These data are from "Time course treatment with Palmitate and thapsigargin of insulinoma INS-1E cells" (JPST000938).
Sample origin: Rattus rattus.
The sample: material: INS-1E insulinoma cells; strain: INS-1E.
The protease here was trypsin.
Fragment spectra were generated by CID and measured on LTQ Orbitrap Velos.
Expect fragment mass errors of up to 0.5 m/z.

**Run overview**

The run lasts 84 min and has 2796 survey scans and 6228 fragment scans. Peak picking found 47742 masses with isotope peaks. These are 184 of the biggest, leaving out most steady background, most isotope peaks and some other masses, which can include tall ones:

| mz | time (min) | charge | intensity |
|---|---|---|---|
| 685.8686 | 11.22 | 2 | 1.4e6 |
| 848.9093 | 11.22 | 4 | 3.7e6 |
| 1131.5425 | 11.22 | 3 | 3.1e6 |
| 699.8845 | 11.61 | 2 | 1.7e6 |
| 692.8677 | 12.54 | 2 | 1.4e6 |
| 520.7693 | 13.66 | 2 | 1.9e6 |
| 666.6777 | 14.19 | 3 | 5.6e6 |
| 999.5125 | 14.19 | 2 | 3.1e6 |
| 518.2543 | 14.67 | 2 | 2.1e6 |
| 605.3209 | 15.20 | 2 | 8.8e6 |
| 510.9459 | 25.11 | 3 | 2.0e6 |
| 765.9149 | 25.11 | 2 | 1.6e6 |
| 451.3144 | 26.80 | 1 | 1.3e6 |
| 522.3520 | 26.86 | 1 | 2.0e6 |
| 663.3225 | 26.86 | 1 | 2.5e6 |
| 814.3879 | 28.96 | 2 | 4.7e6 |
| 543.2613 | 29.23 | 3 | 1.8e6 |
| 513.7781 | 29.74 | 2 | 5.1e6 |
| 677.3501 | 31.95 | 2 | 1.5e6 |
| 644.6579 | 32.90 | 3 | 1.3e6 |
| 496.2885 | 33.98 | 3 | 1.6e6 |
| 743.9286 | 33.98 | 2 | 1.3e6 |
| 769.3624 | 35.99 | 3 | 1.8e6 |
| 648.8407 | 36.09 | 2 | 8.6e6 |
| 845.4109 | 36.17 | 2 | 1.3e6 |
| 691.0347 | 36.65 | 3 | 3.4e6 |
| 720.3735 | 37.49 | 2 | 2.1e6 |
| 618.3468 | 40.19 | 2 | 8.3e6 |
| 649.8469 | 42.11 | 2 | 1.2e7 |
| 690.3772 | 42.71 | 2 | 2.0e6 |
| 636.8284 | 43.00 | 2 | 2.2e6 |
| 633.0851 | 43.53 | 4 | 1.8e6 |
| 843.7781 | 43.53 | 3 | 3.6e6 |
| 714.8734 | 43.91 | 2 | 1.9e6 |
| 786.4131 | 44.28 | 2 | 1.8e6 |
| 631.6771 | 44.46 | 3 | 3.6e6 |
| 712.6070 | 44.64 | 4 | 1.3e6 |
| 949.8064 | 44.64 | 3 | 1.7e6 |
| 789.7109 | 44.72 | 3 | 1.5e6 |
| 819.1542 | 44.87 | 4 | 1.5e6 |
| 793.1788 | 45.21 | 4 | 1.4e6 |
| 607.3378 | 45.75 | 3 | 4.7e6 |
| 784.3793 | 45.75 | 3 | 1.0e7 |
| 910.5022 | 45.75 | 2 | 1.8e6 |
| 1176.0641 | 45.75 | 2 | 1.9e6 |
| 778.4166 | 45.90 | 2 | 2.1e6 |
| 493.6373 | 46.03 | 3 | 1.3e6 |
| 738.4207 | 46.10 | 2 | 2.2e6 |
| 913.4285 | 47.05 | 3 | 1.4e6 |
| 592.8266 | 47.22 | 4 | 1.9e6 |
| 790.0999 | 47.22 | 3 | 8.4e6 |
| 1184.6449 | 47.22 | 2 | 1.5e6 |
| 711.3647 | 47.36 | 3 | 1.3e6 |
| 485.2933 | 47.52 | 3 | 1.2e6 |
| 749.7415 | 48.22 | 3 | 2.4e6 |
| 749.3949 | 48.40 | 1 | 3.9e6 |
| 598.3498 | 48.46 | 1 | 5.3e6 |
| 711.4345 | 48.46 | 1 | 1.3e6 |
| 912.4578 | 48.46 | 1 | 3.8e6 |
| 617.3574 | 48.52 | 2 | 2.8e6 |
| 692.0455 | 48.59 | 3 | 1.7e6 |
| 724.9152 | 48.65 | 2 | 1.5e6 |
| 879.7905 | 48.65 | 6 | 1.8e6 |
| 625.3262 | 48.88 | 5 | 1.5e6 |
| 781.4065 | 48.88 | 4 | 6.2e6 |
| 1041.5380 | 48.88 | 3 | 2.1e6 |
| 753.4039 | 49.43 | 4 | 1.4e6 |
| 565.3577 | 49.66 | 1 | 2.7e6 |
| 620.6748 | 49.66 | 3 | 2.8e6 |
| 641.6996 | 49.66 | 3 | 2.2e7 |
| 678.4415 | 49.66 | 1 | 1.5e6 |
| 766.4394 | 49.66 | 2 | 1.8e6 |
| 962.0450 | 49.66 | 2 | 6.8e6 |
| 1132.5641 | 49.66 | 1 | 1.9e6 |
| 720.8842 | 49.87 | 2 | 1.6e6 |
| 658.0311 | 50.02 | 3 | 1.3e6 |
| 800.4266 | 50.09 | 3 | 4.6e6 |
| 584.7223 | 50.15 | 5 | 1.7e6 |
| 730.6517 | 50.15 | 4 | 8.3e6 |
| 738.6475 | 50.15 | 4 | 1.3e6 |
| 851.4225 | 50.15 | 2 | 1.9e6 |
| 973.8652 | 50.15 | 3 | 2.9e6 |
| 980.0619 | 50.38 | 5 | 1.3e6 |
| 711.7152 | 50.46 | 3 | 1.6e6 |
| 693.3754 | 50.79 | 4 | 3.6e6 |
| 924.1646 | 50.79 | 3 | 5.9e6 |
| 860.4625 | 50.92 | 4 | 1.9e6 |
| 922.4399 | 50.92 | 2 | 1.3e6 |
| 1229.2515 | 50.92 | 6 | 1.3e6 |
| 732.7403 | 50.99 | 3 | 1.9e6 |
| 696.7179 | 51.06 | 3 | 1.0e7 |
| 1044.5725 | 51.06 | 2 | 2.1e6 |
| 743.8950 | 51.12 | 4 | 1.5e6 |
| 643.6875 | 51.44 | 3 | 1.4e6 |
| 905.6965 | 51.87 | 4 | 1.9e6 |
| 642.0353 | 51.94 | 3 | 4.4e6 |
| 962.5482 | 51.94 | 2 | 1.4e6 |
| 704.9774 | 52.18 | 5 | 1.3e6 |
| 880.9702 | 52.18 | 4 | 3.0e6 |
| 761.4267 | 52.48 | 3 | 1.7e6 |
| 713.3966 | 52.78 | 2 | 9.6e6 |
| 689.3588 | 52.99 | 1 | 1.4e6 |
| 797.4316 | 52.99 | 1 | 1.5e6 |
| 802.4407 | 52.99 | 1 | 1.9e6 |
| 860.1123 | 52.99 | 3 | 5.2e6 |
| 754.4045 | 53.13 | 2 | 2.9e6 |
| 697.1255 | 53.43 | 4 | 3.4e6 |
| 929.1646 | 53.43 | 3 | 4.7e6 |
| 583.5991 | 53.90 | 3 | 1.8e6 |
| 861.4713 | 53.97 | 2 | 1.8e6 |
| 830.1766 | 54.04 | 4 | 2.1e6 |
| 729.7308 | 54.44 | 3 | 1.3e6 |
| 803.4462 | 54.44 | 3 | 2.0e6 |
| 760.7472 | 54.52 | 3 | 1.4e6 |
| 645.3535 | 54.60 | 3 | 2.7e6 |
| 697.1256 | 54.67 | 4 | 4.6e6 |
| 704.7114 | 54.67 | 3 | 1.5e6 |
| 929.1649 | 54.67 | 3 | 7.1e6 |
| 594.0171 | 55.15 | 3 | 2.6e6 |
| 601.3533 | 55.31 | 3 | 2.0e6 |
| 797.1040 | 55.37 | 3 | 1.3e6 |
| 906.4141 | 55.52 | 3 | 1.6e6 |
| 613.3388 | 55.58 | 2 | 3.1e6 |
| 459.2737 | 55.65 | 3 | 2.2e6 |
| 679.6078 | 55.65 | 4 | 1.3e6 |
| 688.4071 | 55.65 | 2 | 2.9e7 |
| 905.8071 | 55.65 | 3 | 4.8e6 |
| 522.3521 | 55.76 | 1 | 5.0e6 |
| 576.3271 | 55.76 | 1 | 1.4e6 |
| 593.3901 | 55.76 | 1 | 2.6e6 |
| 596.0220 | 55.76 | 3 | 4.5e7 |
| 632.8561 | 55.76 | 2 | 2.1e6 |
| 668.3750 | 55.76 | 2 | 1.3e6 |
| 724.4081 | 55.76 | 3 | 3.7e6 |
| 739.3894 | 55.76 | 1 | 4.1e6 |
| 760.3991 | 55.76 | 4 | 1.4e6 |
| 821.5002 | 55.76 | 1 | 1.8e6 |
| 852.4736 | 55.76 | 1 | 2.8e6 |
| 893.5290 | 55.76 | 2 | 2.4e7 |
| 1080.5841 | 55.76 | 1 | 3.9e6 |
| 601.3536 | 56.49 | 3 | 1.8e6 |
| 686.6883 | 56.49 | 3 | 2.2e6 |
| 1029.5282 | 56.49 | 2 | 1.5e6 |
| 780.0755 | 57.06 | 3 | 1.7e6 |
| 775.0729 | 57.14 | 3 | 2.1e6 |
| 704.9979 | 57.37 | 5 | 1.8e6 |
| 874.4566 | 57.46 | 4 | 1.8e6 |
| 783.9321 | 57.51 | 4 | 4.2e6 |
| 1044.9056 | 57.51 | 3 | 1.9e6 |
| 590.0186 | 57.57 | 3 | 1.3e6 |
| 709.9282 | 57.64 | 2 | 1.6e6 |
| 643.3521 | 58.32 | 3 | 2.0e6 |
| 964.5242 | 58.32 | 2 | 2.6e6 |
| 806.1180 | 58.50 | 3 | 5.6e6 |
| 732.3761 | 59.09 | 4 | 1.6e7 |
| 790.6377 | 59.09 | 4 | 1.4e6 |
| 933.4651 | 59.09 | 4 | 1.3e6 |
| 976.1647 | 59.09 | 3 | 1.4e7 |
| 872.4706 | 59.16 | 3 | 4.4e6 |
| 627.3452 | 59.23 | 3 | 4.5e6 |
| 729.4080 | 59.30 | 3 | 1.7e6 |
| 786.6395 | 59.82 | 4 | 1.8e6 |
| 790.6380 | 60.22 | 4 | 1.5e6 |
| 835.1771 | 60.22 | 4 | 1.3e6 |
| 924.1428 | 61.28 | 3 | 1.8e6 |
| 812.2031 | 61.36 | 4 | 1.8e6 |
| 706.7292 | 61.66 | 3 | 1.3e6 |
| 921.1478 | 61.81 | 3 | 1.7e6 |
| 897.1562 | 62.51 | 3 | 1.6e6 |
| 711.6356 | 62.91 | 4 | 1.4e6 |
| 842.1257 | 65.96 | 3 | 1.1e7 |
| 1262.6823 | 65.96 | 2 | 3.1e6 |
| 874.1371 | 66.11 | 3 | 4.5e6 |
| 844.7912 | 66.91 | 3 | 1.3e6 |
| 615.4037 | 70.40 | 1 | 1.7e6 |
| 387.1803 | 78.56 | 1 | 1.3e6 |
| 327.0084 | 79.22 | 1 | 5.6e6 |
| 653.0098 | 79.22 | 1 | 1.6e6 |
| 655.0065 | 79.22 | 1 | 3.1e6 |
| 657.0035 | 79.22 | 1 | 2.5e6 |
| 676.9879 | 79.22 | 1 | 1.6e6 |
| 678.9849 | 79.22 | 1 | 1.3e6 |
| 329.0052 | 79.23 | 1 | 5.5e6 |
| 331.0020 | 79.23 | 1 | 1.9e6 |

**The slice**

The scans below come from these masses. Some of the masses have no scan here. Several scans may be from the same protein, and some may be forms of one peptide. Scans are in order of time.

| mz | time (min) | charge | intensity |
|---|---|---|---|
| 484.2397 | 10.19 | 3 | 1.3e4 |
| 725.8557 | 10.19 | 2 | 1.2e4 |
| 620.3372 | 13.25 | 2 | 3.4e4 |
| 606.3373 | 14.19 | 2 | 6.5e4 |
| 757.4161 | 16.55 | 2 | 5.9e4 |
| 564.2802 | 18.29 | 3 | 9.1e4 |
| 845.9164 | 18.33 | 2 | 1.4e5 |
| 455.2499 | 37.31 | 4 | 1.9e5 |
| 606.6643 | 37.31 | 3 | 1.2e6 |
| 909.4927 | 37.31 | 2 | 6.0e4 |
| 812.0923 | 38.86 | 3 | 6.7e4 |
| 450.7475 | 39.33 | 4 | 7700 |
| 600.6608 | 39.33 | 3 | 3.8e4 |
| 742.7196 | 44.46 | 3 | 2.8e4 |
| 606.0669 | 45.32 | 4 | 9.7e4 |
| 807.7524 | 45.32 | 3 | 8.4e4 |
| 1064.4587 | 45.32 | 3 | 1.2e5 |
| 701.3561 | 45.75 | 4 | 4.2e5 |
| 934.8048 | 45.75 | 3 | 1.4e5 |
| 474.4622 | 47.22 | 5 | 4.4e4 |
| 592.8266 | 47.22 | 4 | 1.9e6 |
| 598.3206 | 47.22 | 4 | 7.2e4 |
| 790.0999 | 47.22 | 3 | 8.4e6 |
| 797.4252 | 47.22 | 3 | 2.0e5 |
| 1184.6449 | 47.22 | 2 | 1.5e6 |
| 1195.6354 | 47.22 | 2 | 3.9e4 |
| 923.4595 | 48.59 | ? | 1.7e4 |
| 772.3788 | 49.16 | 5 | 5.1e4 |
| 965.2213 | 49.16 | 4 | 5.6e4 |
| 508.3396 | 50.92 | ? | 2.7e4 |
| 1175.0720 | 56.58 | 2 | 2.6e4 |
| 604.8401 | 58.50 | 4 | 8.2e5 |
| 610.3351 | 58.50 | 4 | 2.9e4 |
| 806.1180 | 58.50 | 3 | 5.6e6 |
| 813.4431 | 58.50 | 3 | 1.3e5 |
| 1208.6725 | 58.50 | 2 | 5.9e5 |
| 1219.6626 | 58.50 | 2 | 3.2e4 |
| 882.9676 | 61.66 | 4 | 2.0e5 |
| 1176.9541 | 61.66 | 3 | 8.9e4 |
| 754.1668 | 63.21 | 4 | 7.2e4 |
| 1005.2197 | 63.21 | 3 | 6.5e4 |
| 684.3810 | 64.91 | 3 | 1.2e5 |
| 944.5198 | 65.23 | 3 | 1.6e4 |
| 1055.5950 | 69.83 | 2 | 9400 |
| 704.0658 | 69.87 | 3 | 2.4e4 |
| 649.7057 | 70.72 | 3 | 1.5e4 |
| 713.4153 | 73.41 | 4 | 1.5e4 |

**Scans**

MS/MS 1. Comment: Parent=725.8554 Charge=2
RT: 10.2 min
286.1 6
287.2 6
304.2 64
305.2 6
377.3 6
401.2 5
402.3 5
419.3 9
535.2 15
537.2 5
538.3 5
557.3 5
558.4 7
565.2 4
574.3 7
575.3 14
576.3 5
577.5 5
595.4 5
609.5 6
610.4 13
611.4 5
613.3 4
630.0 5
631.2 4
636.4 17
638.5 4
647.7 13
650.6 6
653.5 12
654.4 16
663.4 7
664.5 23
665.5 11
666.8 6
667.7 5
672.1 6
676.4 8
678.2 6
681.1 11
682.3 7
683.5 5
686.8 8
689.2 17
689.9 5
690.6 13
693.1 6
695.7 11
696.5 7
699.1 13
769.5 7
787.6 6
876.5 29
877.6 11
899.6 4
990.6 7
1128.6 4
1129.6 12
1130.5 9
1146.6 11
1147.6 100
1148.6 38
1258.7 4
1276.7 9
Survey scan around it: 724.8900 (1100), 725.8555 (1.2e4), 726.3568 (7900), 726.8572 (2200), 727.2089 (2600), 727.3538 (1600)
Matches:
#1 (+304.21)-TEEPDRDER, confident, 99%
From: Luc7-like protein (Luc7l3, D3ZFB2, Rattus norvegicus)
Fragment assignments:
y2-H2O 286.1
y2-NH3 287.2
y2 304.2
y3-H2O 401.2
y3 419.3
b2 535.2
y4-H2O 557.3
y4-NH3 558.4
y4 575.3
y4 M+1 576.3
a3 636.4
b3 664.5
b3 M+1 665.5
y6-H2O 769.5
b5 876.5
b5 M+1 877.6
b7-H2O 1129.6
b7 1147.6
b7 M+1 1148.6
b8-H2O 1258.7
b8 1276.7

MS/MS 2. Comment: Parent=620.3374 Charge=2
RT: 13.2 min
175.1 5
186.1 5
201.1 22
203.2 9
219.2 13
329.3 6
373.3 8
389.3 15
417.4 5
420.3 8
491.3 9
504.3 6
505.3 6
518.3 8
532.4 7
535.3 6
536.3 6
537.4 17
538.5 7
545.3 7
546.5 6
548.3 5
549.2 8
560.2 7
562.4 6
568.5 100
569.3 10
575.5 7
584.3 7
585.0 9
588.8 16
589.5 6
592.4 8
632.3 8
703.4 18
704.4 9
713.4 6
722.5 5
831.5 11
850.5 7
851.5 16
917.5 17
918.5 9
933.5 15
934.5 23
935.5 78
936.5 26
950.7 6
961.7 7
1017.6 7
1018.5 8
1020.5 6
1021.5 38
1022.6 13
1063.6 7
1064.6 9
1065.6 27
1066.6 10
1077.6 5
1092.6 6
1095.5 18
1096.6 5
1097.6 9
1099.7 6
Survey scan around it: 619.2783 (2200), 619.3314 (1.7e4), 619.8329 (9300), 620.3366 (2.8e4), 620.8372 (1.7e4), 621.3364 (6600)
Matches: no reliable match

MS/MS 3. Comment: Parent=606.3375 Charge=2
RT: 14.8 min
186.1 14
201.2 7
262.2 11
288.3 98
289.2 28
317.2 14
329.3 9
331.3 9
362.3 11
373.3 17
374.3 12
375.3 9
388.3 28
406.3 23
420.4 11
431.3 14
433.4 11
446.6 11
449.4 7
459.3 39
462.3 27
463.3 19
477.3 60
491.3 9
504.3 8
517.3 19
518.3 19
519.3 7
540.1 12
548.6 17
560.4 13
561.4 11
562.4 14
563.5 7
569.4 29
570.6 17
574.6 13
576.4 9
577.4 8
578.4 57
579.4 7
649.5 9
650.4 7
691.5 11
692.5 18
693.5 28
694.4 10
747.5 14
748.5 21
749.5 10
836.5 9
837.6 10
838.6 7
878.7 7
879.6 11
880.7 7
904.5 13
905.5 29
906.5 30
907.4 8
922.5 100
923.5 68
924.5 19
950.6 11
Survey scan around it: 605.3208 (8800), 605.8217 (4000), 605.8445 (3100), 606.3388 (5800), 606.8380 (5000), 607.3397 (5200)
Matches:
#1 (+304.21)-WGTTSSLR, likely, 80%
#2 anything else, unlikely, 20%
From: RCG26047, isoform CRA_b (rCG_26047, A6I3L2, Rattus norvegicus), if the peptide is right
Fragment assignments:
y2 288.3
y4 462.3
b1 491.3
b3 649.5
b5 837.6
b6-H2O 906.5
b6-H2O M+1 907.4

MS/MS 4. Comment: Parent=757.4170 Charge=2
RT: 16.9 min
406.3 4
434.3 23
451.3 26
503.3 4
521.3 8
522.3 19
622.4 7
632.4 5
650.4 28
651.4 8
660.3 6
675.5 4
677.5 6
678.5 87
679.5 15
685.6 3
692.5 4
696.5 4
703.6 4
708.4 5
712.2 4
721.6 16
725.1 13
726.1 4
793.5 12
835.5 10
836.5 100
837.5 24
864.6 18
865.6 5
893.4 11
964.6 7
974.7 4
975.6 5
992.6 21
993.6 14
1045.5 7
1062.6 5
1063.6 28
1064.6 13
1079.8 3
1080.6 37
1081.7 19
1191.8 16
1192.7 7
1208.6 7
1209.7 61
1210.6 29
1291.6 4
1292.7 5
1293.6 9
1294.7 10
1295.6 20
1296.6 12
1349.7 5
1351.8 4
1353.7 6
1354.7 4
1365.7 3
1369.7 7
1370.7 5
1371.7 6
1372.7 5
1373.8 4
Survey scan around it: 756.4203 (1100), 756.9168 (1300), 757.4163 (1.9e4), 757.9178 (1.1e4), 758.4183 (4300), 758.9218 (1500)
Matches:
#1 (+304.21)-QFVNTVATSSR, possible, 60%
#2 anything else, possible, 40%
From: Serine/threonine-protein kinase 36 (Stk36, A0A8I5Y8C3, Rattus norvegicus), if the peptide is right
Fragment assignments:
y5-H2O 503.3
y5 521.3
b3 679.5
y7-H2O 703.6
y7 721.6
b4 793.5
y8 835.5
b6-H2O 975.6
y10-H2O 1063.6
y10 1081.7

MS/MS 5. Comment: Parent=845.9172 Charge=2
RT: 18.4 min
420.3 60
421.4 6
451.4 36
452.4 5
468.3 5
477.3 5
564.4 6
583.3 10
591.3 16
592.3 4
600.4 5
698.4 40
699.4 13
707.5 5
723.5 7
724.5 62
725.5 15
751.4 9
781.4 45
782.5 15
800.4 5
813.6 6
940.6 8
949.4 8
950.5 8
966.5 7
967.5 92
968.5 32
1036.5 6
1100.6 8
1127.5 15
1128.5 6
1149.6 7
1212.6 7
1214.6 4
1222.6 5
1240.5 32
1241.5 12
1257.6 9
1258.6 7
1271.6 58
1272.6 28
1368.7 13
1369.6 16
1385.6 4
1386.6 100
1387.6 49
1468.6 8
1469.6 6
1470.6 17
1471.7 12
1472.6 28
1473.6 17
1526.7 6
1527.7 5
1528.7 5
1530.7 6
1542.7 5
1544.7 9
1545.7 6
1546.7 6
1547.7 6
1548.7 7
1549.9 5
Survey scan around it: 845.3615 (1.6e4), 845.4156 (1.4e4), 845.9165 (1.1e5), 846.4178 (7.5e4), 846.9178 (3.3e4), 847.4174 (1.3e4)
Matches:
#1 (+304.21)-DGNC(+57.02)TDC(+57.02)IK(+304.21), confident, 99%
From: Mitochondrial import receptor subunit TOM34 (Tomm34, Q3KRD5, Rattus norvegicus)
Fragment assignments:
b1 420.3
b1 M+1 421.4
y1 451.4
y1 M+1 452.4
b2 477.3
y2 564.4
b3 591.3
b3 M+1 592.3
y3-NH3 707.5
a4 723.5
y3 724.5
y3 M+1 725.5
b4 751.4
y5 940.6
b6-H2O 949.4
b6-NH3 950.5
b6 967.5
b6 M+1 968.5
y6 1100.6
b7 1127.5
b7 M+1 1128.5
a8 1212.6
y7 1214.6
b8-H2O 1222.6
b8 1240.5
b8 M+1 1241.5
y8 1271.6
y8 M+1 1272.6

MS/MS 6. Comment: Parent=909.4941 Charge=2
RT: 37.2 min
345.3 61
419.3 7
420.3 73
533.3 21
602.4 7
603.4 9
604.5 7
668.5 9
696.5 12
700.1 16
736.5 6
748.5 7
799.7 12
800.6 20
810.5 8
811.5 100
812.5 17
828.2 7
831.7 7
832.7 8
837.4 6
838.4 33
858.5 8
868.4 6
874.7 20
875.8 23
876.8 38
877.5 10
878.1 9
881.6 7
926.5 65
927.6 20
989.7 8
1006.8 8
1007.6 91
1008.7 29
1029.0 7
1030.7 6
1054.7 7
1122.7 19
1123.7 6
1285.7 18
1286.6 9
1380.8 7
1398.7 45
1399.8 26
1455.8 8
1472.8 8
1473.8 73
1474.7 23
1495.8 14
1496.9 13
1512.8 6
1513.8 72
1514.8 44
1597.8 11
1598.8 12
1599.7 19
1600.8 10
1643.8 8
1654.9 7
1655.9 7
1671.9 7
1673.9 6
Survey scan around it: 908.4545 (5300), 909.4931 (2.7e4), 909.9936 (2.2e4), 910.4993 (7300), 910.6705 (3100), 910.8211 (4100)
Matches:
#1 (+304.21)-DLYDDK(+304.21)DGLR, confident, 99%
From: Splicing factor 3a, subunit 3 (Sf3a3, Q4KLI7, Rattus norvegicus)
Fragment assignments:
y3 345.3
b1 420.3
b2 533.3
a3 668.5
b3 696.5
y9++ 700.1
b4 811.5
b4 M+1 812.5
y5-H2O 874.7
b5 926.5
b5 M+1 927.6
y6-H2O 989.7
y6 1007.6
y6 M+1 1008.7
y7 1122.7
y7 M+1 1123.7
y8 1285.7
y8 M+1 1286.6
y9-H2O 1380.8
y9 1398.7
y9 M+1 1399.8
b7-H2O 1455.8
b7 1473.8
b7 M+1 1474.7
b8-H2O 1512.8
b8-NH3 1513.8
b8-NH3 M+1 1514.8

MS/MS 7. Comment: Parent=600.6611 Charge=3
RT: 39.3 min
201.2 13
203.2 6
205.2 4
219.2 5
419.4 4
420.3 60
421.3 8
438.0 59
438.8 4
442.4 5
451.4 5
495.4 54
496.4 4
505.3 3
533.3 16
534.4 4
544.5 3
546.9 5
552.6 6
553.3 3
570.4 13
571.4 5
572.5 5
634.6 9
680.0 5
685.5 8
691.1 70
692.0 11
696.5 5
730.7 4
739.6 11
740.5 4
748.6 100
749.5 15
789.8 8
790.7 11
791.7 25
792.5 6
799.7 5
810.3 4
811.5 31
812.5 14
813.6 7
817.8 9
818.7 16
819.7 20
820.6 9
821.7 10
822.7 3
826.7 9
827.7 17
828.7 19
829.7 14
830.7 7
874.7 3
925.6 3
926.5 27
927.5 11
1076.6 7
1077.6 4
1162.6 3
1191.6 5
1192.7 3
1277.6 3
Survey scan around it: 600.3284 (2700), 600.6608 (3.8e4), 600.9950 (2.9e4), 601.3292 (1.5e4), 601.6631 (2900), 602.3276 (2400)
Relative to scan 6, the neutral mass is about 18.01 Da lighter. Shared peaks include that scan's b1, b2, b3, b4 and b5. Moved by the same mass, divided by the ion's charge: scan 6's y9++ to 691.1.
Matches:
#1 (+304.21)-DLYDDK(+304.21)D(-18.01)GLR, probable, 85%
#2 anything else, unlikely, 15%
From: Splicing factor 3a, subunit 3 (Sf3a3, Q4KLI7, Rattus norvegicus)
Fragment assignments:
b1 420.3
b1 M+1 421.3
y5++ 438.0
y4 442.4
y6++ 495.4
a2 505.3
b2 533.3
b2 M+1 534.4
y8++ 634.6
b6++ 680.0
y9++ 691.1
b3 696.5
b4 811.5
b4 M+1 812.5
y5 874.7
b5 926.5
b5 M+1 927.5

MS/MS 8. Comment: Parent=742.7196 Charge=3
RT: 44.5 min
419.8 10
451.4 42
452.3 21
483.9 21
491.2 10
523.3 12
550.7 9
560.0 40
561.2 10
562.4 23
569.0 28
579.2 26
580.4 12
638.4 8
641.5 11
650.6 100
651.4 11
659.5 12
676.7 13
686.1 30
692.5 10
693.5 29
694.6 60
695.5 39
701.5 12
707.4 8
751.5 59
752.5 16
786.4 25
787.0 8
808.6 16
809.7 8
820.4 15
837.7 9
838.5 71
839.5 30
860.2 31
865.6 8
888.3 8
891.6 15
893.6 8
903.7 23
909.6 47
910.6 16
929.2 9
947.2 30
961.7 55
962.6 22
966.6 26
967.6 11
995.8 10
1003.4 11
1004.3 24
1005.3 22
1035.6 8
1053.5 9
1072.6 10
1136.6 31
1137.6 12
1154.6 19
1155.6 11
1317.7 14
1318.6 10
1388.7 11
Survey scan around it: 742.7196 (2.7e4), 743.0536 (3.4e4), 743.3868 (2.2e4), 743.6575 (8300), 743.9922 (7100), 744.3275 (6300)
Matches:
#1 (+304.21)-FAGIDGTSTYASGDQK(+304.21), confident, 99%
From: Transforming growth factor beta-2 proprotein (Tgfb2, Q07257, Rattus norvegicus)
Fragment assignments:
y5++ 419.8
y1 451.4
b2 523.3
b3-H2O or y2-NH3 562.4
b9-H2O++ 569.0
b10-H2O++ 650.6
b10++ 659.5
b11-H2O++ 686.1
b4 693.5
y3 694.6
y4 751.5
y4 M+1 752.5
b5 808.6
b5 M+1 809.7
y5 838.5
y5 M+1 839.5
b6 865.6
y15++ 888.3
y6-H2O 891.6
y6 909.6
y6 M+1 910.6
b7 966.6
b7 M+1 967.6
b8-H2O 1035.6
b8 1053.5
y7 1072.6
b9-H2O 1136.6
b9-H2O M+1 1137.6
b9 1154.6
b9 M+1 1155.6
b10 1317.7
b10 M+1 1318.6
b11 1388.7

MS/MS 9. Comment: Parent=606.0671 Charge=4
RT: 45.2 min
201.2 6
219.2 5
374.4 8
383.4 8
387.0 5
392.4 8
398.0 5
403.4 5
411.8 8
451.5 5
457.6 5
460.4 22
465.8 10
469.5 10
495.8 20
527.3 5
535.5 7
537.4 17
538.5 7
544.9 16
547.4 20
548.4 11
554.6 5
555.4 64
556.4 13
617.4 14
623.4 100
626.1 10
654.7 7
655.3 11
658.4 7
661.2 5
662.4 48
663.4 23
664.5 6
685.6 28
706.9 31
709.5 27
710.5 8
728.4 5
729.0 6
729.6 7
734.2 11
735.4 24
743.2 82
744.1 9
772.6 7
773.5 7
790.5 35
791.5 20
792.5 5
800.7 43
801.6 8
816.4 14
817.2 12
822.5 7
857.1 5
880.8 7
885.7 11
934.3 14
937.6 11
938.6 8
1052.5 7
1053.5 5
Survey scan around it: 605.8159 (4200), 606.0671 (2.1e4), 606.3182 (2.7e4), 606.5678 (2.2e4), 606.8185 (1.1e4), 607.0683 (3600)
Matches:
#1 (+304.21)-SYPGIDK(+304.21)DFQDSGLDR, confident, 99%
From: Tubulin-specific chaperone C (Tbcc, M0R7S2, Rattus norvegicus)
Fragment assignments:
b1 392.4
y3 403.4
b5++ 411.8
y4 460.4
y8++ 469.5
y10+++ 495.8
b2-H2O 537.4
b2-H2O M+1 538.5
y5 547.4
b2 555.4
b2 M+1 556.4
y14+++ 623.4
y6 662.4
y6 M+1 663.4
b7++ 685.6
b4 709.5
b4 M+1 710.5
b8-H2O++ or y10-H2O++ 734.2
b8++ or y10++ 743.2
y7-NH3 773.5
y7 790.5
y7 M+1 791.5
y11++ 800.7
b9++ 816.4
b5 822.5
y12++ 857.1
b10++ 880.8
y13++ 885.7
y14++ 934.3
b6 or y8 937.6
y9 1052.5
y9 M+1 1053.5

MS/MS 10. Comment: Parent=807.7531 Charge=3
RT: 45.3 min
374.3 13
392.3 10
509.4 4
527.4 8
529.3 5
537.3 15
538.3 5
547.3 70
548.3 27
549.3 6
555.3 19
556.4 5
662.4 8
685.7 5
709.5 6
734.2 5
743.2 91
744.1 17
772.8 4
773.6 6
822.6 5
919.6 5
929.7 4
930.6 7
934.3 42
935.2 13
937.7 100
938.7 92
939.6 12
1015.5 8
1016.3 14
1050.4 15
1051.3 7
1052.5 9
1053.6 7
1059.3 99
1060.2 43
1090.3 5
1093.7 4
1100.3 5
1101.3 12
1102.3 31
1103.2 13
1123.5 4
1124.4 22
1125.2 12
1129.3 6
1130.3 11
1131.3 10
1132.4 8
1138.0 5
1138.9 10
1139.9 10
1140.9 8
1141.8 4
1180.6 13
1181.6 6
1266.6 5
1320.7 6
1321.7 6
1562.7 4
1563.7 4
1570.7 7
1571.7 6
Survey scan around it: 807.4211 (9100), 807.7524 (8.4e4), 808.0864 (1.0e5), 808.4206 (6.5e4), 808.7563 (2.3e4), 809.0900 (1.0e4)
Same neutral mass as scan 9, in a different charge state and at about the same time. Recurring here: that scan's b2, b4, b5, b7++, y5, y6, y9 and y14++.
Matches:
#1 (+304.21)-SYPGIDK(+304.21)DFQDSGLDR, confident, 99%
From: Tubulin-specific chaperone C (Tbcc, M0R7S2, Rattus norvegicus)
Fragment assignments:
b1 392.3
y5-H2O 529.3
b2-H2O 537.3
b2-H2O M+1 538.3
y5 547.3
y5 M+1 548.3
b2 555.3
b2 M+1 556.4
y6 662.4
b7++ 685.7
b4 709.5
y10++ or b8++ 743.2
b5 822.6
y14++ 934.3
b6 or y8 937.7
y15++ 1015.5
y9 1052.5
y9 M+1 1053.6
b15++ 1124.4

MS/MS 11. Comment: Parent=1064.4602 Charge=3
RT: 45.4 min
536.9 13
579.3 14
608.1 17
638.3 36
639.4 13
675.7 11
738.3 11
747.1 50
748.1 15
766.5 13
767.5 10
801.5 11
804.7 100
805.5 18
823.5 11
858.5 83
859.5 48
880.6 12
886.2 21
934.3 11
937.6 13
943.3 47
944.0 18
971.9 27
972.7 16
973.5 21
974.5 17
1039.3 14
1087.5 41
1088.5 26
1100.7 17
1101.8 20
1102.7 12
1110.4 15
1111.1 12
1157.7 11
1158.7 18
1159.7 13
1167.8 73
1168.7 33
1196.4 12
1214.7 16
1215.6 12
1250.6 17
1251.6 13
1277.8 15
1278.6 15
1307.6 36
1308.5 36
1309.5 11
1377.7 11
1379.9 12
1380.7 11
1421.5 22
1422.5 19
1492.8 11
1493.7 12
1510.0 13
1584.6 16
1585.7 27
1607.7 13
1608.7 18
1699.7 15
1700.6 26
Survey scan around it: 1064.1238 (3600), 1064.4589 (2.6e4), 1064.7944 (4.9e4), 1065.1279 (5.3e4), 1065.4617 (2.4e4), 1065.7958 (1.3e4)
Matches:
#1 (+304.21)-R(+14.02)GAYGGGYGGYDDYNGYNDGYGFGSDR, likely, 80%
#2 anything else, unlikely, 20%
From: Heterogeneous nuclear ribonucleoprotein H (Hnrnph1, Q8VHV7, Rattus norvegicus), if the peptide is right
Fragment assignments:
b9++ 579.3
b10++ 608.1
y6 638.3
y6 M+1 639.4
b12++ 747.1
b4 766.5
y7 801.5
b13++ 804.7
b5 823.5
y8 858.5
y8 M+1 859.5
b6 880.6
b14++ 886.2
b7 937.6
b15++ 943.3
b16++ 971.9
y9 973.5
y10 1087.5
y10 M+1 1088.5
b8 1100.7
b18++ 1110.4
b9 1157.7
b19-H2O++ 1158.7
b19++ 1167.8
b20++ 1196.4
b10 1214.7
b10 M+1 1215.6
y11 1250.6
y11 M+1 1251.6
b21++ 1277.8
y12 1307.6
y12 M+1 1308.5
b11 1377.7
b23++ 1379.9
y13 1421.5
y13 M+1 1422.5
b12 1492.8
b12 M+1 1493.7
y14 1584.6
b13 1607.7
y15 1699.7

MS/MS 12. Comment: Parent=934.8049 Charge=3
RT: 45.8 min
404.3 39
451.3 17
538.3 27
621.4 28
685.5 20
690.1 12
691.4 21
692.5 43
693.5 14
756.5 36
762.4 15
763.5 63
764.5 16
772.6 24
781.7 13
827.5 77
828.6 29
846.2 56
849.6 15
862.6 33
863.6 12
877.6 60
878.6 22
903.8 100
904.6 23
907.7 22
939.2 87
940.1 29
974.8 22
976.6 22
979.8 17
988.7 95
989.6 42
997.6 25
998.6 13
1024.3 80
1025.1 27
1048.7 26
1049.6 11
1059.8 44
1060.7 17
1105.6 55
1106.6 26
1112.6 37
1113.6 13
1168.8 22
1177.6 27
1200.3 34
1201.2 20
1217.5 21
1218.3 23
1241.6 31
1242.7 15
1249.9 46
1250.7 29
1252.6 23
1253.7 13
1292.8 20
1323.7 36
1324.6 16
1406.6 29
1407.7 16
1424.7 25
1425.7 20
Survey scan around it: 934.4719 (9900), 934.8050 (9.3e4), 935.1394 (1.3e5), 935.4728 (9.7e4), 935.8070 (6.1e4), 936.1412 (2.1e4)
Matches:
#1 (+304.21)-VTGEADVEFATHEDAVAAM(+15.99)SK(+304.21), confident, 99%
From: Heterogeneous nuclear ribonucleoprotein H (Hnrnph1, Q8VHV7, Rattus norvegicus)
Fragment assignments:
b1 404.3
y1 451.3
y2 538.3
y9++ 621.4
y3 685.5
y10++ 690.1
b4 691.4
y4 756.5
b5 762.4
b12-H2O++ 772.6
b12++ 781.7
y5 827.5
y5 M+1 828.6
b13++ 846.2
y13++ 849.6
b6 877.6
b6 M+1 878.6
b14++ 903.8
b15++ 939.2
b7 976.6
b16++ 988.7
y7 997.6
y7 M+1 998.6
b17++ 1024.3
b18++ 1059.8
b8 1105.6
b8 M+1 1106.6
y8 1112.6
y8 M+1 1113.6
y20++ 1200.3
y9 1241.6
y9 M+1 1242.7
b9 1252.6
b9 M+1 1253.7
b10 1323.7
b10 M+1 1324.6
b11 1424.7
b11 M+1 1425.7

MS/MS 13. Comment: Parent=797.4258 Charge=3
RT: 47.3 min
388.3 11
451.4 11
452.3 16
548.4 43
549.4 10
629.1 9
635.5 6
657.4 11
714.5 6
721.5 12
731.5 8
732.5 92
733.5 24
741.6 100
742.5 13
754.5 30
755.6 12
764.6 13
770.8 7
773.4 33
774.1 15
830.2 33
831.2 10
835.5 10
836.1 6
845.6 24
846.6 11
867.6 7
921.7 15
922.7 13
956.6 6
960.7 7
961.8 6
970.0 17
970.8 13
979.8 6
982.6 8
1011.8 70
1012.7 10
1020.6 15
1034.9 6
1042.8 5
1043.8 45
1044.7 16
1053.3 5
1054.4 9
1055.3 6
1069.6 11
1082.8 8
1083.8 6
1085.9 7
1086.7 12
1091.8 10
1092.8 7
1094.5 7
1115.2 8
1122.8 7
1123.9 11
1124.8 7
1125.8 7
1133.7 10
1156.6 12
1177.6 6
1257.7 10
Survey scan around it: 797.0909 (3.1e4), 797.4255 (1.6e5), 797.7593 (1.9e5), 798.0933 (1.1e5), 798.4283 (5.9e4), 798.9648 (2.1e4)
Matches:
#1 (+304.21)-M(+15.99)GPDTVVITSSDLPSPK(+304.21) plus a sodium ion in place of a proton (+21.982 Da), site not determined, probable, 85%
#2 anything else, unlikely, 15%
From: Pyridoxal kinase (Pdxk, O35331, Rattus norvegicus)
Fragment assignments:
y1 451.4
b1 452.3
y2 548.4
y2 M+1 549.4
y3 635.5
y4-H2O 714.5
b4 721.5
y4 732.5
y4 M+1 733.5
b12-H2O++ 764.6
b12++ 773.4
b13++ 830.2
y13++ 835.5
y5 845.6
y5 M+1 846.6
b6 921.7
y16++ 970.0
y6 982.6
b7 1020.6
y7 1069.6
b8 1133.7
y8 1156.6
y9 1257.7

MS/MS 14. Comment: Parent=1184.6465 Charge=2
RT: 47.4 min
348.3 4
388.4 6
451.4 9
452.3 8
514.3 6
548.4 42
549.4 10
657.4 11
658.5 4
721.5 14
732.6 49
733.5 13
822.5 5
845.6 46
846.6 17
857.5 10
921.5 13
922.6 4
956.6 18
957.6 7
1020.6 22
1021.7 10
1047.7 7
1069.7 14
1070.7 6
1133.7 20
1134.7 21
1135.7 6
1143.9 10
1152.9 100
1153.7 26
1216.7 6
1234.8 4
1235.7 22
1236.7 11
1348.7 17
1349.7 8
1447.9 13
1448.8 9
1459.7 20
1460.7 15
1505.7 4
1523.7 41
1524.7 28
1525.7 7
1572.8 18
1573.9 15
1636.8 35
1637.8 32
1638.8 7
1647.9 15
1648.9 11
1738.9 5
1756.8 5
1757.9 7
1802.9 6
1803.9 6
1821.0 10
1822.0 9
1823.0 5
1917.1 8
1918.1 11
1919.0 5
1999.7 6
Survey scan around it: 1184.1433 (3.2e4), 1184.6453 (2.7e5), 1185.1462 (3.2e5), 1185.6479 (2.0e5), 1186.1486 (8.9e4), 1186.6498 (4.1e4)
Against scan 13, the neutral mass is about 21.98 Da lighter. Shared peaks include scan 13's b4, b6, b7, b8, y1, y2, y4 and y5. Shifted by that mass: that scan's y7 to 1047.7, y8 to 1134.7, y9 to 1235.7.
Matches:
#1 (+304.21)-M(+15.99)GPDTVVITSSDLPSPK(+304.21), confident, 99%
From: Pyridoxal kinase (Pdxk, O35331, Rattus norvegicus)
Fragment assignments:
y1 451.4
y2 548.4
y2 M+1 549.4
b4 721.5
y4 732.6
y4 M+1 733.5
b5 822.5
y5 845.6
y5 M+1 846.6
b6 921.5
b6 M+1 922.6
b7 1020.6
b7 M+1 1021.7
y7 1047.7
b8 1133.7
y8 1134.7
y8 M+1 1135.7
b9-H2O 1216.7
b9 1234.8
y9 1235.7
y9 M+1 1236.7
y10 1348.7
y10 M+1 1349.7
y11 1447.9
y11 M+1 1448.8
b12-H2O 1505.7
b12 1523.7
b12 M+1 1524.7
b13 1636.8
b13 M+1 1637.8
y13 1647.9
y13 M+1 1648.9
b15-H2O 1802.9
b15-H2O M+1 1803.9
b15 1821.0
b15 M+1 1822.0
y16 1917.1
b16 1918.1
b16 M+1 1919.0

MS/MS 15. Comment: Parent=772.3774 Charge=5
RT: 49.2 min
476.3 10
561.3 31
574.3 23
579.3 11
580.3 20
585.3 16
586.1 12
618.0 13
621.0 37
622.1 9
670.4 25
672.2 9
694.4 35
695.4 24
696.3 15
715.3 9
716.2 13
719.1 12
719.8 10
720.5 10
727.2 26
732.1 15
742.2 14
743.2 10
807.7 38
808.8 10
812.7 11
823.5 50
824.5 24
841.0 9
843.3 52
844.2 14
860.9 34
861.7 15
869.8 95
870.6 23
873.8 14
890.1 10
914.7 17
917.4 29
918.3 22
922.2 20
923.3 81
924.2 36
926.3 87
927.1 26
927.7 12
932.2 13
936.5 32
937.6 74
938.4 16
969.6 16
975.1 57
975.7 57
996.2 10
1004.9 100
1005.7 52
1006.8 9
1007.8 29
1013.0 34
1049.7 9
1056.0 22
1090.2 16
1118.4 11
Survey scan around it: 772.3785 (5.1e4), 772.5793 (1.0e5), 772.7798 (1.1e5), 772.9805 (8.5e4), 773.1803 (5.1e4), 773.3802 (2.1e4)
Matches:
#1 (+304.21)-DK(+304.21)VAM(+15.99)APDGNGGLYC(+57.02)ALADHQILEDM(+15.99)EQR, confident, 99%
From: UDP-N-acetylhexosamine pyrophosphorylase-like protein 1 (Uap1l1, B5DEH4, Rattus norvegicus)
Fragment assignments:
y4 579.3
b6++ 621.0
y5 694.4
y13++ 807.7
b10++ 812.7
y6 823.5
y6 M+1 824.5
y14++ 843.3
b12++ 869.8
y15++ 923.3
b13++ 926.3
y7 936.5
b21+++ 937.6
b22+++ 975.1
y16++ 1004.9
b14++ 1007.8
b23+++ 1013.0
y8 1049.7
y19++ 1118.4

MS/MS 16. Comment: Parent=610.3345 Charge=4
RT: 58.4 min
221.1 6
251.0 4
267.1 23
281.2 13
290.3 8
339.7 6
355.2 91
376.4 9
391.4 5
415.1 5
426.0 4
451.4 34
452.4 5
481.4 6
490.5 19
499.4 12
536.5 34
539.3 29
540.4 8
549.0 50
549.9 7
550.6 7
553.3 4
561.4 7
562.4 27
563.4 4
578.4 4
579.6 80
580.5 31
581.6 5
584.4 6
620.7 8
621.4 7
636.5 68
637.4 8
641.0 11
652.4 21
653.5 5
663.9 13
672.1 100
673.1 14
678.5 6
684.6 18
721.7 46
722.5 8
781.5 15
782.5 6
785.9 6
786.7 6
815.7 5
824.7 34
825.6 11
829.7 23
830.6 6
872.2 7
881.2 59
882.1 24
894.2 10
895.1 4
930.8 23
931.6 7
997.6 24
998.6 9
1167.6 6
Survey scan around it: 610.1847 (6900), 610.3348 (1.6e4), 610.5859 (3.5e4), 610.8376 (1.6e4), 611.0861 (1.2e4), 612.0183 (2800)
Matches:
#1 (+304.21)-AYLESEVAISEELVQK(+304.21) with a sodium ion in place of a proton (+21.982 Da); the site is not settled, probable, 90%
From: Reticulon-4 (Rtn4, Q9JK11, Rattus norvegicus)
Fragment assignments:
y2++ 290.3
b1 376.4
y1 451.4
y1 M+1 452.4
b6++ 499.4
y6++ 536.5
b2 539.3
b2 M+1 540.4
b7++ 549.0
y2-H2O 561.4
y2-NH3 562.4
y2-NH3 M+1 563.4
y2 579.6
y2 M+1 580.5
b8++ 584.4
y8++ 636.5
b9++ 641.0
b3 652.4
b3 M+1 653.5
y9++ 672.1
y3 678.5
b10++ 684.6
y10++ 721.7
b4 781.5
b4 M+1 782.5
y11++ 785.9
b12-H2O++ 815.7
b12++ 824.7
y12++ 829.7
b13++ 881.2
y13++ 894.2
b14++ 930.8
b6 997.6
b6 M+1 998.6
b8 1167.6

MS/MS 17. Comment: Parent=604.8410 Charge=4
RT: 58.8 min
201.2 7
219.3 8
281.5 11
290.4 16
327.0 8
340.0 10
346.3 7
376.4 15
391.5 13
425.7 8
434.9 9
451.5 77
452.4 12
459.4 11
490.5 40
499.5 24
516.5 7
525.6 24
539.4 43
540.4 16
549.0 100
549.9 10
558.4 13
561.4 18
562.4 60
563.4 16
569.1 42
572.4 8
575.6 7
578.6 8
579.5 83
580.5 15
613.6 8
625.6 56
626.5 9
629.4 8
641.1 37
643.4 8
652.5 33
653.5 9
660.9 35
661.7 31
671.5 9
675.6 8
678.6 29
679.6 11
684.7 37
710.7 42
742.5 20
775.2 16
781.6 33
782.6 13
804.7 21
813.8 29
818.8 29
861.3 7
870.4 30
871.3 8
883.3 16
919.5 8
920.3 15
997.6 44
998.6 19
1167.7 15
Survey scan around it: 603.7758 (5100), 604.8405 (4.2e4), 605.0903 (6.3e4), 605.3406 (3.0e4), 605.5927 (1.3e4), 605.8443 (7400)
Against scan 16, the neutral mass is about 21.97 Da lighter. Shared peaks include that scan's b6++, b8, b9++, b10++, y1, y2, y2++ and y3. Shifted by that mass, divided by the ion's charge: scan 16's b12++ to 813.8, b13++ to 870.4, b14++ to 919.5, y6++ to 525.6, y8++ to 625.6.
Matches:
#1 (+304.21)-AYLESEVAISEELVQK(+304.21), confident, 99%
From: Reticulon-4 (Rtn4, Q9JK11, Rattus norvegicus)
Fragment assignments:
y2++ 290.4
b3++ 327.0
y3++ 340.0
b1 376.4
b4++ 391.5
y1 451.5
y1 M+1 452.4
b6++ 499.5
y6++ 525.6
b2 539.4
b2 M+1 540.4
y2-H2O 561.4
y2-NH3 562.4
y2-NH3 M+1 563.4
y7++ 569.1
b8-H2O++ 575.6
y2 579.5
y2 M+1 580.5
y8++ 625.6
b9++ 641.1
b3 652.5
b3 M+1 653.5
y9++ 660.9
b10-H2O++ 675.6
y3 678.6
y3 M+1 679.6
b10++ 684.7
y10++ 710.7
y11++ 775.2
b4 781.6
b4 M+1 782.6
b12-H2O++ 804.7
b12++ 813.8
y12++ 818.8
b13-H2O++ 861.3
b13++ 870.4
y13++ 883.3
b14++ 919.5
b6 997.6
b6 M+1 998.6
b8 1167.7

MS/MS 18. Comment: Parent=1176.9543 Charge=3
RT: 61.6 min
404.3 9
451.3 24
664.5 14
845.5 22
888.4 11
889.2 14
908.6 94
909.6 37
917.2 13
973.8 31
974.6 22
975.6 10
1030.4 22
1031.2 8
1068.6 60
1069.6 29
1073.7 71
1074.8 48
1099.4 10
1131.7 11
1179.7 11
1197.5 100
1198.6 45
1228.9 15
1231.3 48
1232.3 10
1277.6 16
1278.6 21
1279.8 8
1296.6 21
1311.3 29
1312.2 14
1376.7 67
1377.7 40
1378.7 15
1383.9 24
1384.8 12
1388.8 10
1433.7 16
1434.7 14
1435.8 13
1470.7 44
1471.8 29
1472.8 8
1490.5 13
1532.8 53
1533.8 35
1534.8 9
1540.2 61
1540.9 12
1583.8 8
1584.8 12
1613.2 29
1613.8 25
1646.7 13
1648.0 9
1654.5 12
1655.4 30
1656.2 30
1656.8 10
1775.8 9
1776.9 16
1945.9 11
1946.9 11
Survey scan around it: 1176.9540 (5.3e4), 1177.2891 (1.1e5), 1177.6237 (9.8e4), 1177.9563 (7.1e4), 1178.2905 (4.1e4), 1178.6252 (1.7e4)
Matches:
#1 (+304.21)-VAEQLEVGM(+15.99)VGVNEGLISSVEC(+57.02)PFGGVK(+304.21), confident, 99%
From: Succinate-semialdehyde dehydrogenase, mitochondrial (Aldh5a1, P51650, Rattus norvegicus)
Fragment assignments:
b1 404.3
y1 451.3
y4 664.5
b5 845.5
b14++ 888.4
y6 908.6
y6 M+1 909.6
b15++ 917.2
b16++ 973.8
b17++ 1030.4
y7 1068.6
y7 M+1 1069.6
b7 or b18++ 1073.7
y8-H2O 1179.7
y8 1197.5
y8 M+1 1198.6
y21++ 1228.9
b21++ 1231.3
b9 1277.6
y22++ or y9-H2O 1278.6
y9 1296.6
b22++ 1311.3
b10 1376.7
b10 M+1 1377.7
b11 1433.7
b11 M+1 1434.7
y11 1470.7
y11 M+1 1471.8
b26++ 1490.5
b12 1532.8
b12 M+1 1533.8
b27++ 1540.2
y12 1583.8
b14 1775.8

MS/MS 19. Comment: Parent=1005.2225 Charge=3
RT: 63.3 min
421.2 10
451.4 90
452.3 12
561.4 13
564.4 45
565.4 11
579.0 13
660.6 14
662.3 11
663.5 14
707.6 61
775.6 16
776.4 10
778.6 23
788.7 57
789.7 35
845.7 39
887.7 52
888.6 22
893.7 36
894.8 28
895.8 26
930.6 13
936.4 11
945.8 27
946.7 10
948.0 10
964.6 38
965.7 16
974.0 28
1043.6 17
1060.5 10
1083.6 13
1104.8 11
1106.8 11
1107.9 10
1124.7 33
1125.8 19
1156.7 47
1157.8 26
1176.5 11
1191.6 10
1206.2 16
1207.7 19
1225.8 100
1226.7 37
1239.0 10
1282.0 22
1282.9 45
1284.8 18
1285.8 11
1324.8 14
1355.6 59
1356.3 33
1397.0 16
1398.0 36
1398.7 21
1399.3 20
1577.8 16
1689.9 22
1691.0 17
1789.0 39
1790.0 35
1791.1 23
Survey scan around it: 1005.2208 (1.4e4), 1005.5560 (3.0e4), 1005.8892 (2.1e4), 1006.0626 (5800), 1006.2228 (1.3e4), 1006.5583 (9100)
Matches:
#1 (+304.21)-QQVQVVGLQEYLVTC(+57.02)ADDVIK(+304.21), confident, 99%
From: Kinesin-like protein KIF2C (Kif2c, Q62909, Rattus norvegicus)
Fragment assignments:
y1 451.4
y1 M+1 452.3
b2 561.4
y2 564.4
y2 M+1 565.4
b8++ 579.0
b3 660.6
y3 663.5
b10++ 707.6
y4 778.6
b12++ 845.7
b5 887.7
b5 M+1 888.6
y5 893.7
b14++ 945.8
y6 964.6
y6 M+1 965.7
b7 1043.6
y17-H2O++ 1104.8
y7 1124.7
y7 M+1 1125.8
b8 1156.7
b8 M+1 1157.8
b18++ 1176.5
y8-H2O 1207.7
y8 1225.8
y8 M+1 1226.7
b9 1284.8
b9 M+1 1285.8
y9 1324.8
b12 1689.9
b12 M+1 1691.0
b13 1789.0
b13 M+1 1790.0

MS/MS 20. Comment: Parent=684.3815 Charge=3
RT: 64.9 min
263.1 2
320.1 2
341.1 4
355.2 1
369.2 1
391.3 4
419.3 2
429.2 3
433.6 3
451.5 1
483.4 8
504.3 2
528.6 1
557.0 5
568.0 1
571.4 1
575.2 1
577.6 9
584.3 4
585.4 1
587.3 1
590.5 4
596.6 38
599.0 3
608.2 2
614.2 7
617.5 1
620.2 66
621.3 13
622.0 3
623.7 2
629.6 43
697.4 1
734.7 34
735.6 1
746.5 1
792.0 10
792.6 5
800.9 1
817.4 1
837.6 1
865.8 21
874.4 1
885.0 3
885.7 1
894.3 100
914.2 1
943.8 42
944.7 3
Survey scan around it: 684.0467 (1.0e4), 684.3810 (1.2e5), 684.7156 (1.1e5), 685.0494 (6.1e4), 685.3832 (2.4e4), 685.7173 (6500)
Matches:
#1 (+304.21)-K(+304.21)EVFELLDM(+15.99)GVF, confident, 99%
From: Protein CMSS1 (Cmss1, Q5FVR6, Rattus norvegicus)
Fragment assignments:
b3++ 483.4
b4++ 557.0
y5 584.3
y5 M+1 585.4
b7++ 734.7
b8++ 792.0
b9++ 865.8
b10-H2O++ 885.0
b10++ 894.3
b11++ 943.8

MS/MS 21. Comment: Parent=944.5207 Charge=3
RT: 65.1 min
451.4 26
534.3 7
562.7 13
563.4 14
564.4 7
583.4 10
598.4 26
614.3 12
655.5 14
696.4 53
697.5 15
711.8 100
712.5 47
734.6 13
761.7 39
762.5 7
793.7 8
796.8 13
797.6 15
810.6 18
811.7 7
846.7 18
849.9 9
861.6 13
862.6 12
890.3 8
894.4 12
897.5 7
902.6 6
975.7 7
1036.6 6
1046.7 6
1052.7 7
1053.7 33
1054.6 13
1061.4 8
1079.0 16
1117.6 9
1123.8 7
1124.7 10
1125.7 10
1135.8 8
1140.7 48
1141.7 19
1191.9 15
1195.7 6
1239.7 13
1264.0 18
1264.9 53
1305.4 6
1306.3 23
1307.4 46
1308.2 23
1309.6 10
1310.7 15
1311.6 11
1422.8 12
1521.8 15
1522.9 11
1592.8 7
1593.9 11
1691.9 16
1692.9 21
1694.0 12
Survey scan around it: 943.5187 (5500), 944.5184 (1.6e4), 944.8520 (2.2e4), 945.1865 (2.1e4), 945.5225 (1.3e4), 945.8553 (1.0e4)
Matches:
#1 (+304.21)-YDLPPYAANIVAVSQDVLM(+15.99)K(+304.21), confident, 99%
From: Importin-13 (Ipo13, A0A9K3Y899, Rattus norvegicus)
Fragment assignments:
y1 451.4
b2 583.4
y2 598.4
b3 696.4
b3 M+1 697.5
b10++ 711.8
b11++ 761.7
b12++ 796.8
y4 810.6
y4 M+1 811.7
b13++ 846.7
y6 1053.7
y6 M+1 1054.6
b17++ 1061.4
b18++ 1117.6
y7-NH3 1123.8
b7 1124.7
y7 1140.7
y7 M+1 1141.7
b8 1195.7
y8 1239.7
b9 1309.6
y9 1310.7
y9 M+1 1311.6
b10 1422.8
b11 1521.8
b12 1592.8
b13 1691.9
b13 M+1 1692.9

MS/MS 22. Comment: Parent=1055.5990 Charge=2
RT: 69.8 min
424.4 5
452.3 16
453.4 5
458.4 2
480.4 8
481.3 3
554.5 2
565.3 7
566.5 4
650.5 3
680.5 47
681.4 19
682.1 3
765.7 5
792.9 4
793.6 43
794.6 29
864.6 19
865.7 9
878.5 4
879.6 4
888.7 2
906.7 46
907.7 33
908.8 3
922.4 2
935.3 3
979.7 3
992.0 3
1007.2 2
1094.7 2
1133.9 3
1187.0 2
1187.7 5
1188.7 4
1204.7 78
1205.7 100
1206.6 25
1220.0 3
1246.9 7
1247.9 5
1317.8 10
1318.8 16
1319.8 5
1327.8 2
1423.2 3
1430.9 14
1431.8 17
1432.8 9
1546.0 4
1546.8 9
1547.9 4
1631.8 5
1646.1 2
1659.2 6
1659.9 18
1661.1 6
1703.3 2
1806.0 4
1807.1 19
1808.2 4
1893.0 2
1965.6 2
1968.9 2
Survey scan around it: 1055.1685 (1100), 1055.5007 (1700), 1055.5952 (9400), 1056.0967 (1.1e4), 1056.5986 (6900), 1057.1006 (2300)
Matches:
#1 (+304.21)-FLDLIPQDTLAVASFR, confident, 99%
From: Serine/threonine-protein kinase ATR (Atr, D3Z822, Rattus norvegicus)
Fragment assignments:
a1 424.4
b1 452.3
b1 M+1 453.4
y4 480.4
y4 M+1 481.3
y10++ 554.5
b2 565.3
b2 M+1 566.5
y6 650.5
b3 680.5
b3 M+1 681.4
a4 765.7
b4 793.6
y8 864.6
y8 M+1 865.7
b5-H2O 888.7
b5 906.7
b5 M+1 907.7
y9 979.7
y11-NH3 1187.7
y11-NH3 M+1 1188.7
y11 1204.7
b8 1246.9
b8 M+1 1247.9
y12 1317.8
y13 1430.9
y14 1546.0

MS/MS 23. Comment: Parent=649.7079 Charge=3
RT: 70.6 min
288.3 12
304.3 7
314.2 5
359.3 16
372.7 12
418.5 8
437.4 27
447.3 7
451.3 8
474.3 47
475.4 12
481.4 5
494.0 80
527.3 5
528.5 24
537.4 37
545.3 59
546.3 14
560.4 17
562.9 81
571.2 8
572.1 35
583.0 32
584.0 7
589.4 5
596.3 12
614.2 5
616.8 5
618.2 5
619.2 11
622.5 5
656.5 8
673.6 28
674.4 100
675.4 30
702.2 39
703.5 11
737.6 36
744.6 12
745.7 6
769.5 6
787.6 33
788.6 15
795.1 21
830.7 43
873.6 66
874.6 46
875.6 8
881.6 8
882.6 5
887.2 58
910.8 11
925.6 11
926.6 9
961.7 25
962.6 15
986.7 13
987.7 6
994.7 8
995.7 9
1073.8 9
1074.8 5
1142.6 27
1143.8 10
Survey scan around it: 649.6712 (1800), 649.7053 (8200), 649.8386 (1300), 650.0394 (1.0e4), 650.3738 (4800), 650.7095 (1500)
Matches:
#1 (+304.21)-AALLAELSSLEADALR, confident, 99%
From: UDP-N-acetylhexosamine pyrophosphorylase-like protein 1 (Uap1l1, B5DEH4, Rattus norvegicus)
Fragment assignments:
y2 288.3
y3 359.3
b2 447.3
y4 474.3
y4 M+1 475.4
y9++ 481.4
y5-H2O 527.3
b8++ 537.4
y5 545.3
y5 M+1 546.3
b3 560.4
b9-H2O++ 572.1
y6-H2O or b4-NH3 656.5
b4 673.6
y6 674.4
y6 M+1 675.4
b11++ 702.2
b12++ 737.6
b5 744.6
b5 M+1 745.7
y7-H2O 769.5
y7 787.6
y7 M+1 788.6
b13++ 795.1
b14++ 830.7
b6 873.6
b15++ 887.2
y9 961.7
y9 M+1 962.6
b7 986.7
b7 M+1 987.7
b8 1073.8

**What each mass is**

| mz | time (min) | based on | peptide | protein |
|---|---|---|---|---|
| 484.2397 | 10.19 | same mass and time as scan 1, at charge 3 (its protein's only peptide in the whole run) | (+304.21)-TEEPDRDER | Luc7l3 (rests on one peptide) |
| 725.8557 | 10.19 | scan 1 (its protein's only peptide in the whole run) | (+304.21)-TEEPDRDER | Luc7l3 (rests on one peptide) |
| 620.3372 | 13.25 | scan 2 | not assigned | - |
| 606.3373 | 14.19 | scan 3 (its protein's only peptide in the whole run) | (+304.21)-WGTTSSLR (uncertain) | RCG26047, isoform CRA_b (A6I3L2), if the peptide is right (rests on one peptide) |
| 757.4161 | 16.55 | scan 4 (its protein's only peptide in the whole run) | (+304.21)-QFVNTVATSSR (uncertain) | Stk36, if the peptide is right (rests on one peptide) |
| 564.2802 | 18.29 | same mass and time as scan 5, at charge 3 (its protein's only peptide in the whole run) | (+304.21)-DGNC(+57.02)TDC(+57.02)IK(+304.21) | Tomm34 (rests on one peptide) |
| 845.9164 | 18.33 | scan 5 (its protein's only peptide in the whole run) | (+304.21)-DGNC(+57.02)TDC(+57.02)IK(+304.21) | Tomm34 (rests on one peptide) |
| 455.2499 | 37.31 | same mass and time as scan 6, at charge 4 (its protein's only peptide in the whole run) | (+304.21)-DLYDDK(+304.21)DGLR | Sf3a3 (rests on one peptide) |
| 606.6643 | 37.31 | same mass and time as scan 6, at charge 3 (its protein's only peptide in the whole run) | (+304.21)-DLYDDK(+304.21)DGLR | Sf3a3 (rests on one peptide) |
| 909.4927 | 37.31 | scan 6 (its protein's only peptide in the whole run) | (+304.21)-DLYDDK(+304.21)DGLR | Sf3a3 (rests on one peptide) |
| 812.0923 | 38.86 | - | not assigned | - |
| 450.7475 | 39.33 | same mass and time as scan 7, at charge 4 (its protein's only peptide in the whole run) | (+304.21)-DLYDDK(+304.21)D(-18.01)GLR | Sf3a3 (rests on one peptide) |
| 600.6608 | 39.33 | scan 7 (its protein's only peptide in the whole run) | (+304.21)-DLYDDK(+304.21)D(-18.01)GLR | Sf3a3 (rests on one peptide) |
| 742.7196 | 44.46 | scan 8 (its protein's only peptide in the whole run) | (+304.21)-FAGIDGTSTYASGDQK(+304.21) | Tgfb2 (rests on one peptide) |
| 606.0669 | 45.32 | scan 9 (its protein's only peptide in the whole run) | (+304.21)-SYPGIDK(+304.21)DFQDSGLDR | Tbcc (rests on one peptide) |
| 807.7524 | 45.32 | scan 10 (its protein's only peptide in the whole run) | (+304.21)-SYPGIDK(+304.21)DFQDSGLDR | Tbcc (rests on one peptide) |
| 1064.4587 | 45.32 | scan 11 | (+304.21)-R(+14.02)GAYGGGYGGYDDYNGYNDGYGFGSDR (uncertain) | Hnrnph1, if the peptide is right |
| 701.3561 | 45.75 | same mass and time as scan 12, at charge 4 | (+304.21)-VTGEADVEFATHEDAVAAM(+15.99)SK(+304.21) | Hnrnph1 |
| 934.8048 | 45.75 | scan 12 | (+304.21)-VTGEADVEFATHEDAVAAM(+15.99)SK(+304.21) | Hnrnph1 |
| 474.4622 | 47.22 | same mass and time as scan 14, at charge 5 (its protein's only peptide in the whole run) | (+304.21)-M(+15.99)GPDTVVITSSDLPSPK(+304.21) | Pdxk (rests on one peptide) |
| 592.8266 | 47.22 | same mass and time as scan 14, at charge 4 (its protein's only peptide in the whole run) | (+304.21)-M(+15.99)GPDTVVITSSDLPSPK(+304.21) | Pdxk (rests on one peptide) |
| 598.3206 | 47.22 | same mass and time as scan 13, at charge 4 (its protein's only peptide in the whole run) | (+304.21)-M(+15.99)GPDTVVITSSDLPSPK(+304.21) + a sodium ion in place of a proton (+21.982 Da) (site open) | Pdxk (rests on one peptide) |
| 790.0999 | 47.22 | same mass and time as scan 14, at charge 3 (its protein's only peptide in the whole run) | (+304.21)-M(+15.99)GPDTVVITSSDLPSPK(+304.21) | Pdxk (rests on one peptide) |
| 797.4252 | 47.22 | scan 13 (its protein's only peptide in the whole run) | (+304.21)-M(+15.99)GPDTVVITSSDLPSPK(+304.21) + a sodium ion in place of a proton (+21.982 Da) (site open) | Pdxk (rests on one peptide) |
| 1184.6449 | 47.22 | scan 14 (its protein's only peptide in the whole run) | (+304.21)-M(+15.99)GPDTVVITSSDLPSPK(+304.21) | Pdxk (rests on one peptide) |
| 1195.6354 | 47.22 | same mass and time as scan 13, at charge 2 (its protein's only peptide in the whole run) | (+304.21)-M(+15.99)GPDTVVITSSDLPSPK(+304.21), carrying a sodium ion in place of a proton (+21.982 Da) at an undetermined site | Pdxk (rests on one peptide) |
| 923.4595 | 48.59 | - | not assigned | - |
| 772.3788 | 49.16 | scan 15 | (+304.21)-DK(+304.21)VAM(+15.99)APDGNGGLYC(+57.02)ALADHQILEDM(+15.99)EQR | Uap1l1 |
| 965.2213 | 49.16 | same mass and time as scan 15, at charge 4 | (+304.21)-DK(+304.21)VAM(+15.99)APDGNGGLYC(+57.02)ALADHQILEDM(+15.99)EQR | Uap1l1 |
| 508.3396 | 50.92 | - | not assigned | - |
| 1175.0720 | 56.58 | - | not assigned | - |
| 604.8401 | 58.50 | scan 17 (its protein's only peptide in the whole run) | (+304.21)-AYLESEVAISEELVQK(+304.21) | Rtn4 (rests on one peptide) |
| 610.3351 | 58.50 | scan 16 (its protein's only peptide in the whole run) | (+304.21)-AYLESEVAISEELVQK(+304.21) with a sodium ion in place of a proton (+21.982 Da) (unlocalised) | Rtn4 (rests on one peptide) |
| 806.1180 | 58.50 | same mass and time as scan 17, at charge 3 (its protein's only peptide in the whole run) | (+304.21)-AYLESEVAISEELVQK(+304.21) | Rtn4 (rests on one peptide) |
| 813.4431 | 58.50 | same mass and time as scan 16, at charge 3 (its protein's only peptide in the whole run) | (+304.21)-AYLESEVAISEELVQK(+304.21) and a sodium ion in place of a proton (+21.982 Da), position not fixed by the fragments | Rtn4 (rests on one peptide) |
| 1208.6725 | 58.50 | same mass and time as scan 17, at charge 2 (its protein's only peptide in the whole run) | (+304.21)-AYLESEVAISEELVQK(+304.21) | Rtn4 (rests on one peptide) |
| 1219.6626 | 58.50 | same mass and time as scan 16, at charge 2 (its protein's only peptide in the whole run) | (+304.21)-AYLESEVAISEELVQK(+304.21) with a sodium ion in place of a proton (+21.982 Da); the site is not settled | Rtn4 (rests on one peptide) |
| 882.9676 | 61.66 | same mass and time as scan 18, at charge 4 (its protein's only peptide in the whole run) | (+304.21)-VAEQLEVGM(+15.99)VGVNEGLISSVEC(+57.02)PFGGVK(+304.21) | Aldh5a1 (rests on one peptide) |
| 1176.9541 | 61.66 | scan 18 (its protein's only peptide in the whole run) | (+304.21)-VAEQLEVGM(+15.99)VGVNEGLISSVEC(+57.02)PFGGVK(+304.21) | Aldh5a1 (rests on one peptide) |
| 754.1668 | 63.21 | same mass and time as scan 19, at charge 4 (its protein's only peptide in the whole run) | (+304.21)-QQVQVVGLQEYLVTC(+57.02)ADDVIK(+304.21) | Kif2c (rests on one peptide) |
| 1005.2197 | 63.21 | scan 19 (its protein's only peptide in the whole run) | (+304.21)-QQVQVVGLQEYLVTC(+57.02)ADDVIK(+304.21) | Kif2c (rests on one peptide) |
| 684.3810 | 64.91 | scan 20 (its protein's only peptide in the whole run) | (+304.21)-K(+304.21)EVFELLDM(+15.99)GVF | Cmss1 (rests on one peptide) |
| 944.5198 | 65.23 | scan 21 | (+304.21)-YDLPPYAANIVAVSQDVLM(+15.99)K(+304.21) | Ipo13 |
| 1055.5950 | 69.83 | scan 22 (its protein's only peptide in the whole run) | (+304.21)-FLDLIPQDTLAVASFR | Atr (rests on one peptide) |
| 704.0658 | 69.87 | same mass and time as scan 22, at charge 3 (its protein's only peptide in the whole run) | (+304.21)-FLDLIPQDTLAVASFR | Atr (rests on one peptide) |
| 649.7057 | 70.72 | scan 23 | (+304.21)-AALLAELSSLEADALR | Uap1l1 |
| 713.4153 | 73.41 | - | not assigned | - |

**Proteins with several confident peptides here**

- Scans 15 and 23: 2 peptides of UDP-N-acetylhexosamine pyrophosphorylase-like protein 1 (Uap1l1, B5DEH4, Rattus norvegicus). These scans cover residues 32-47 and 217-245 of its 507 residues.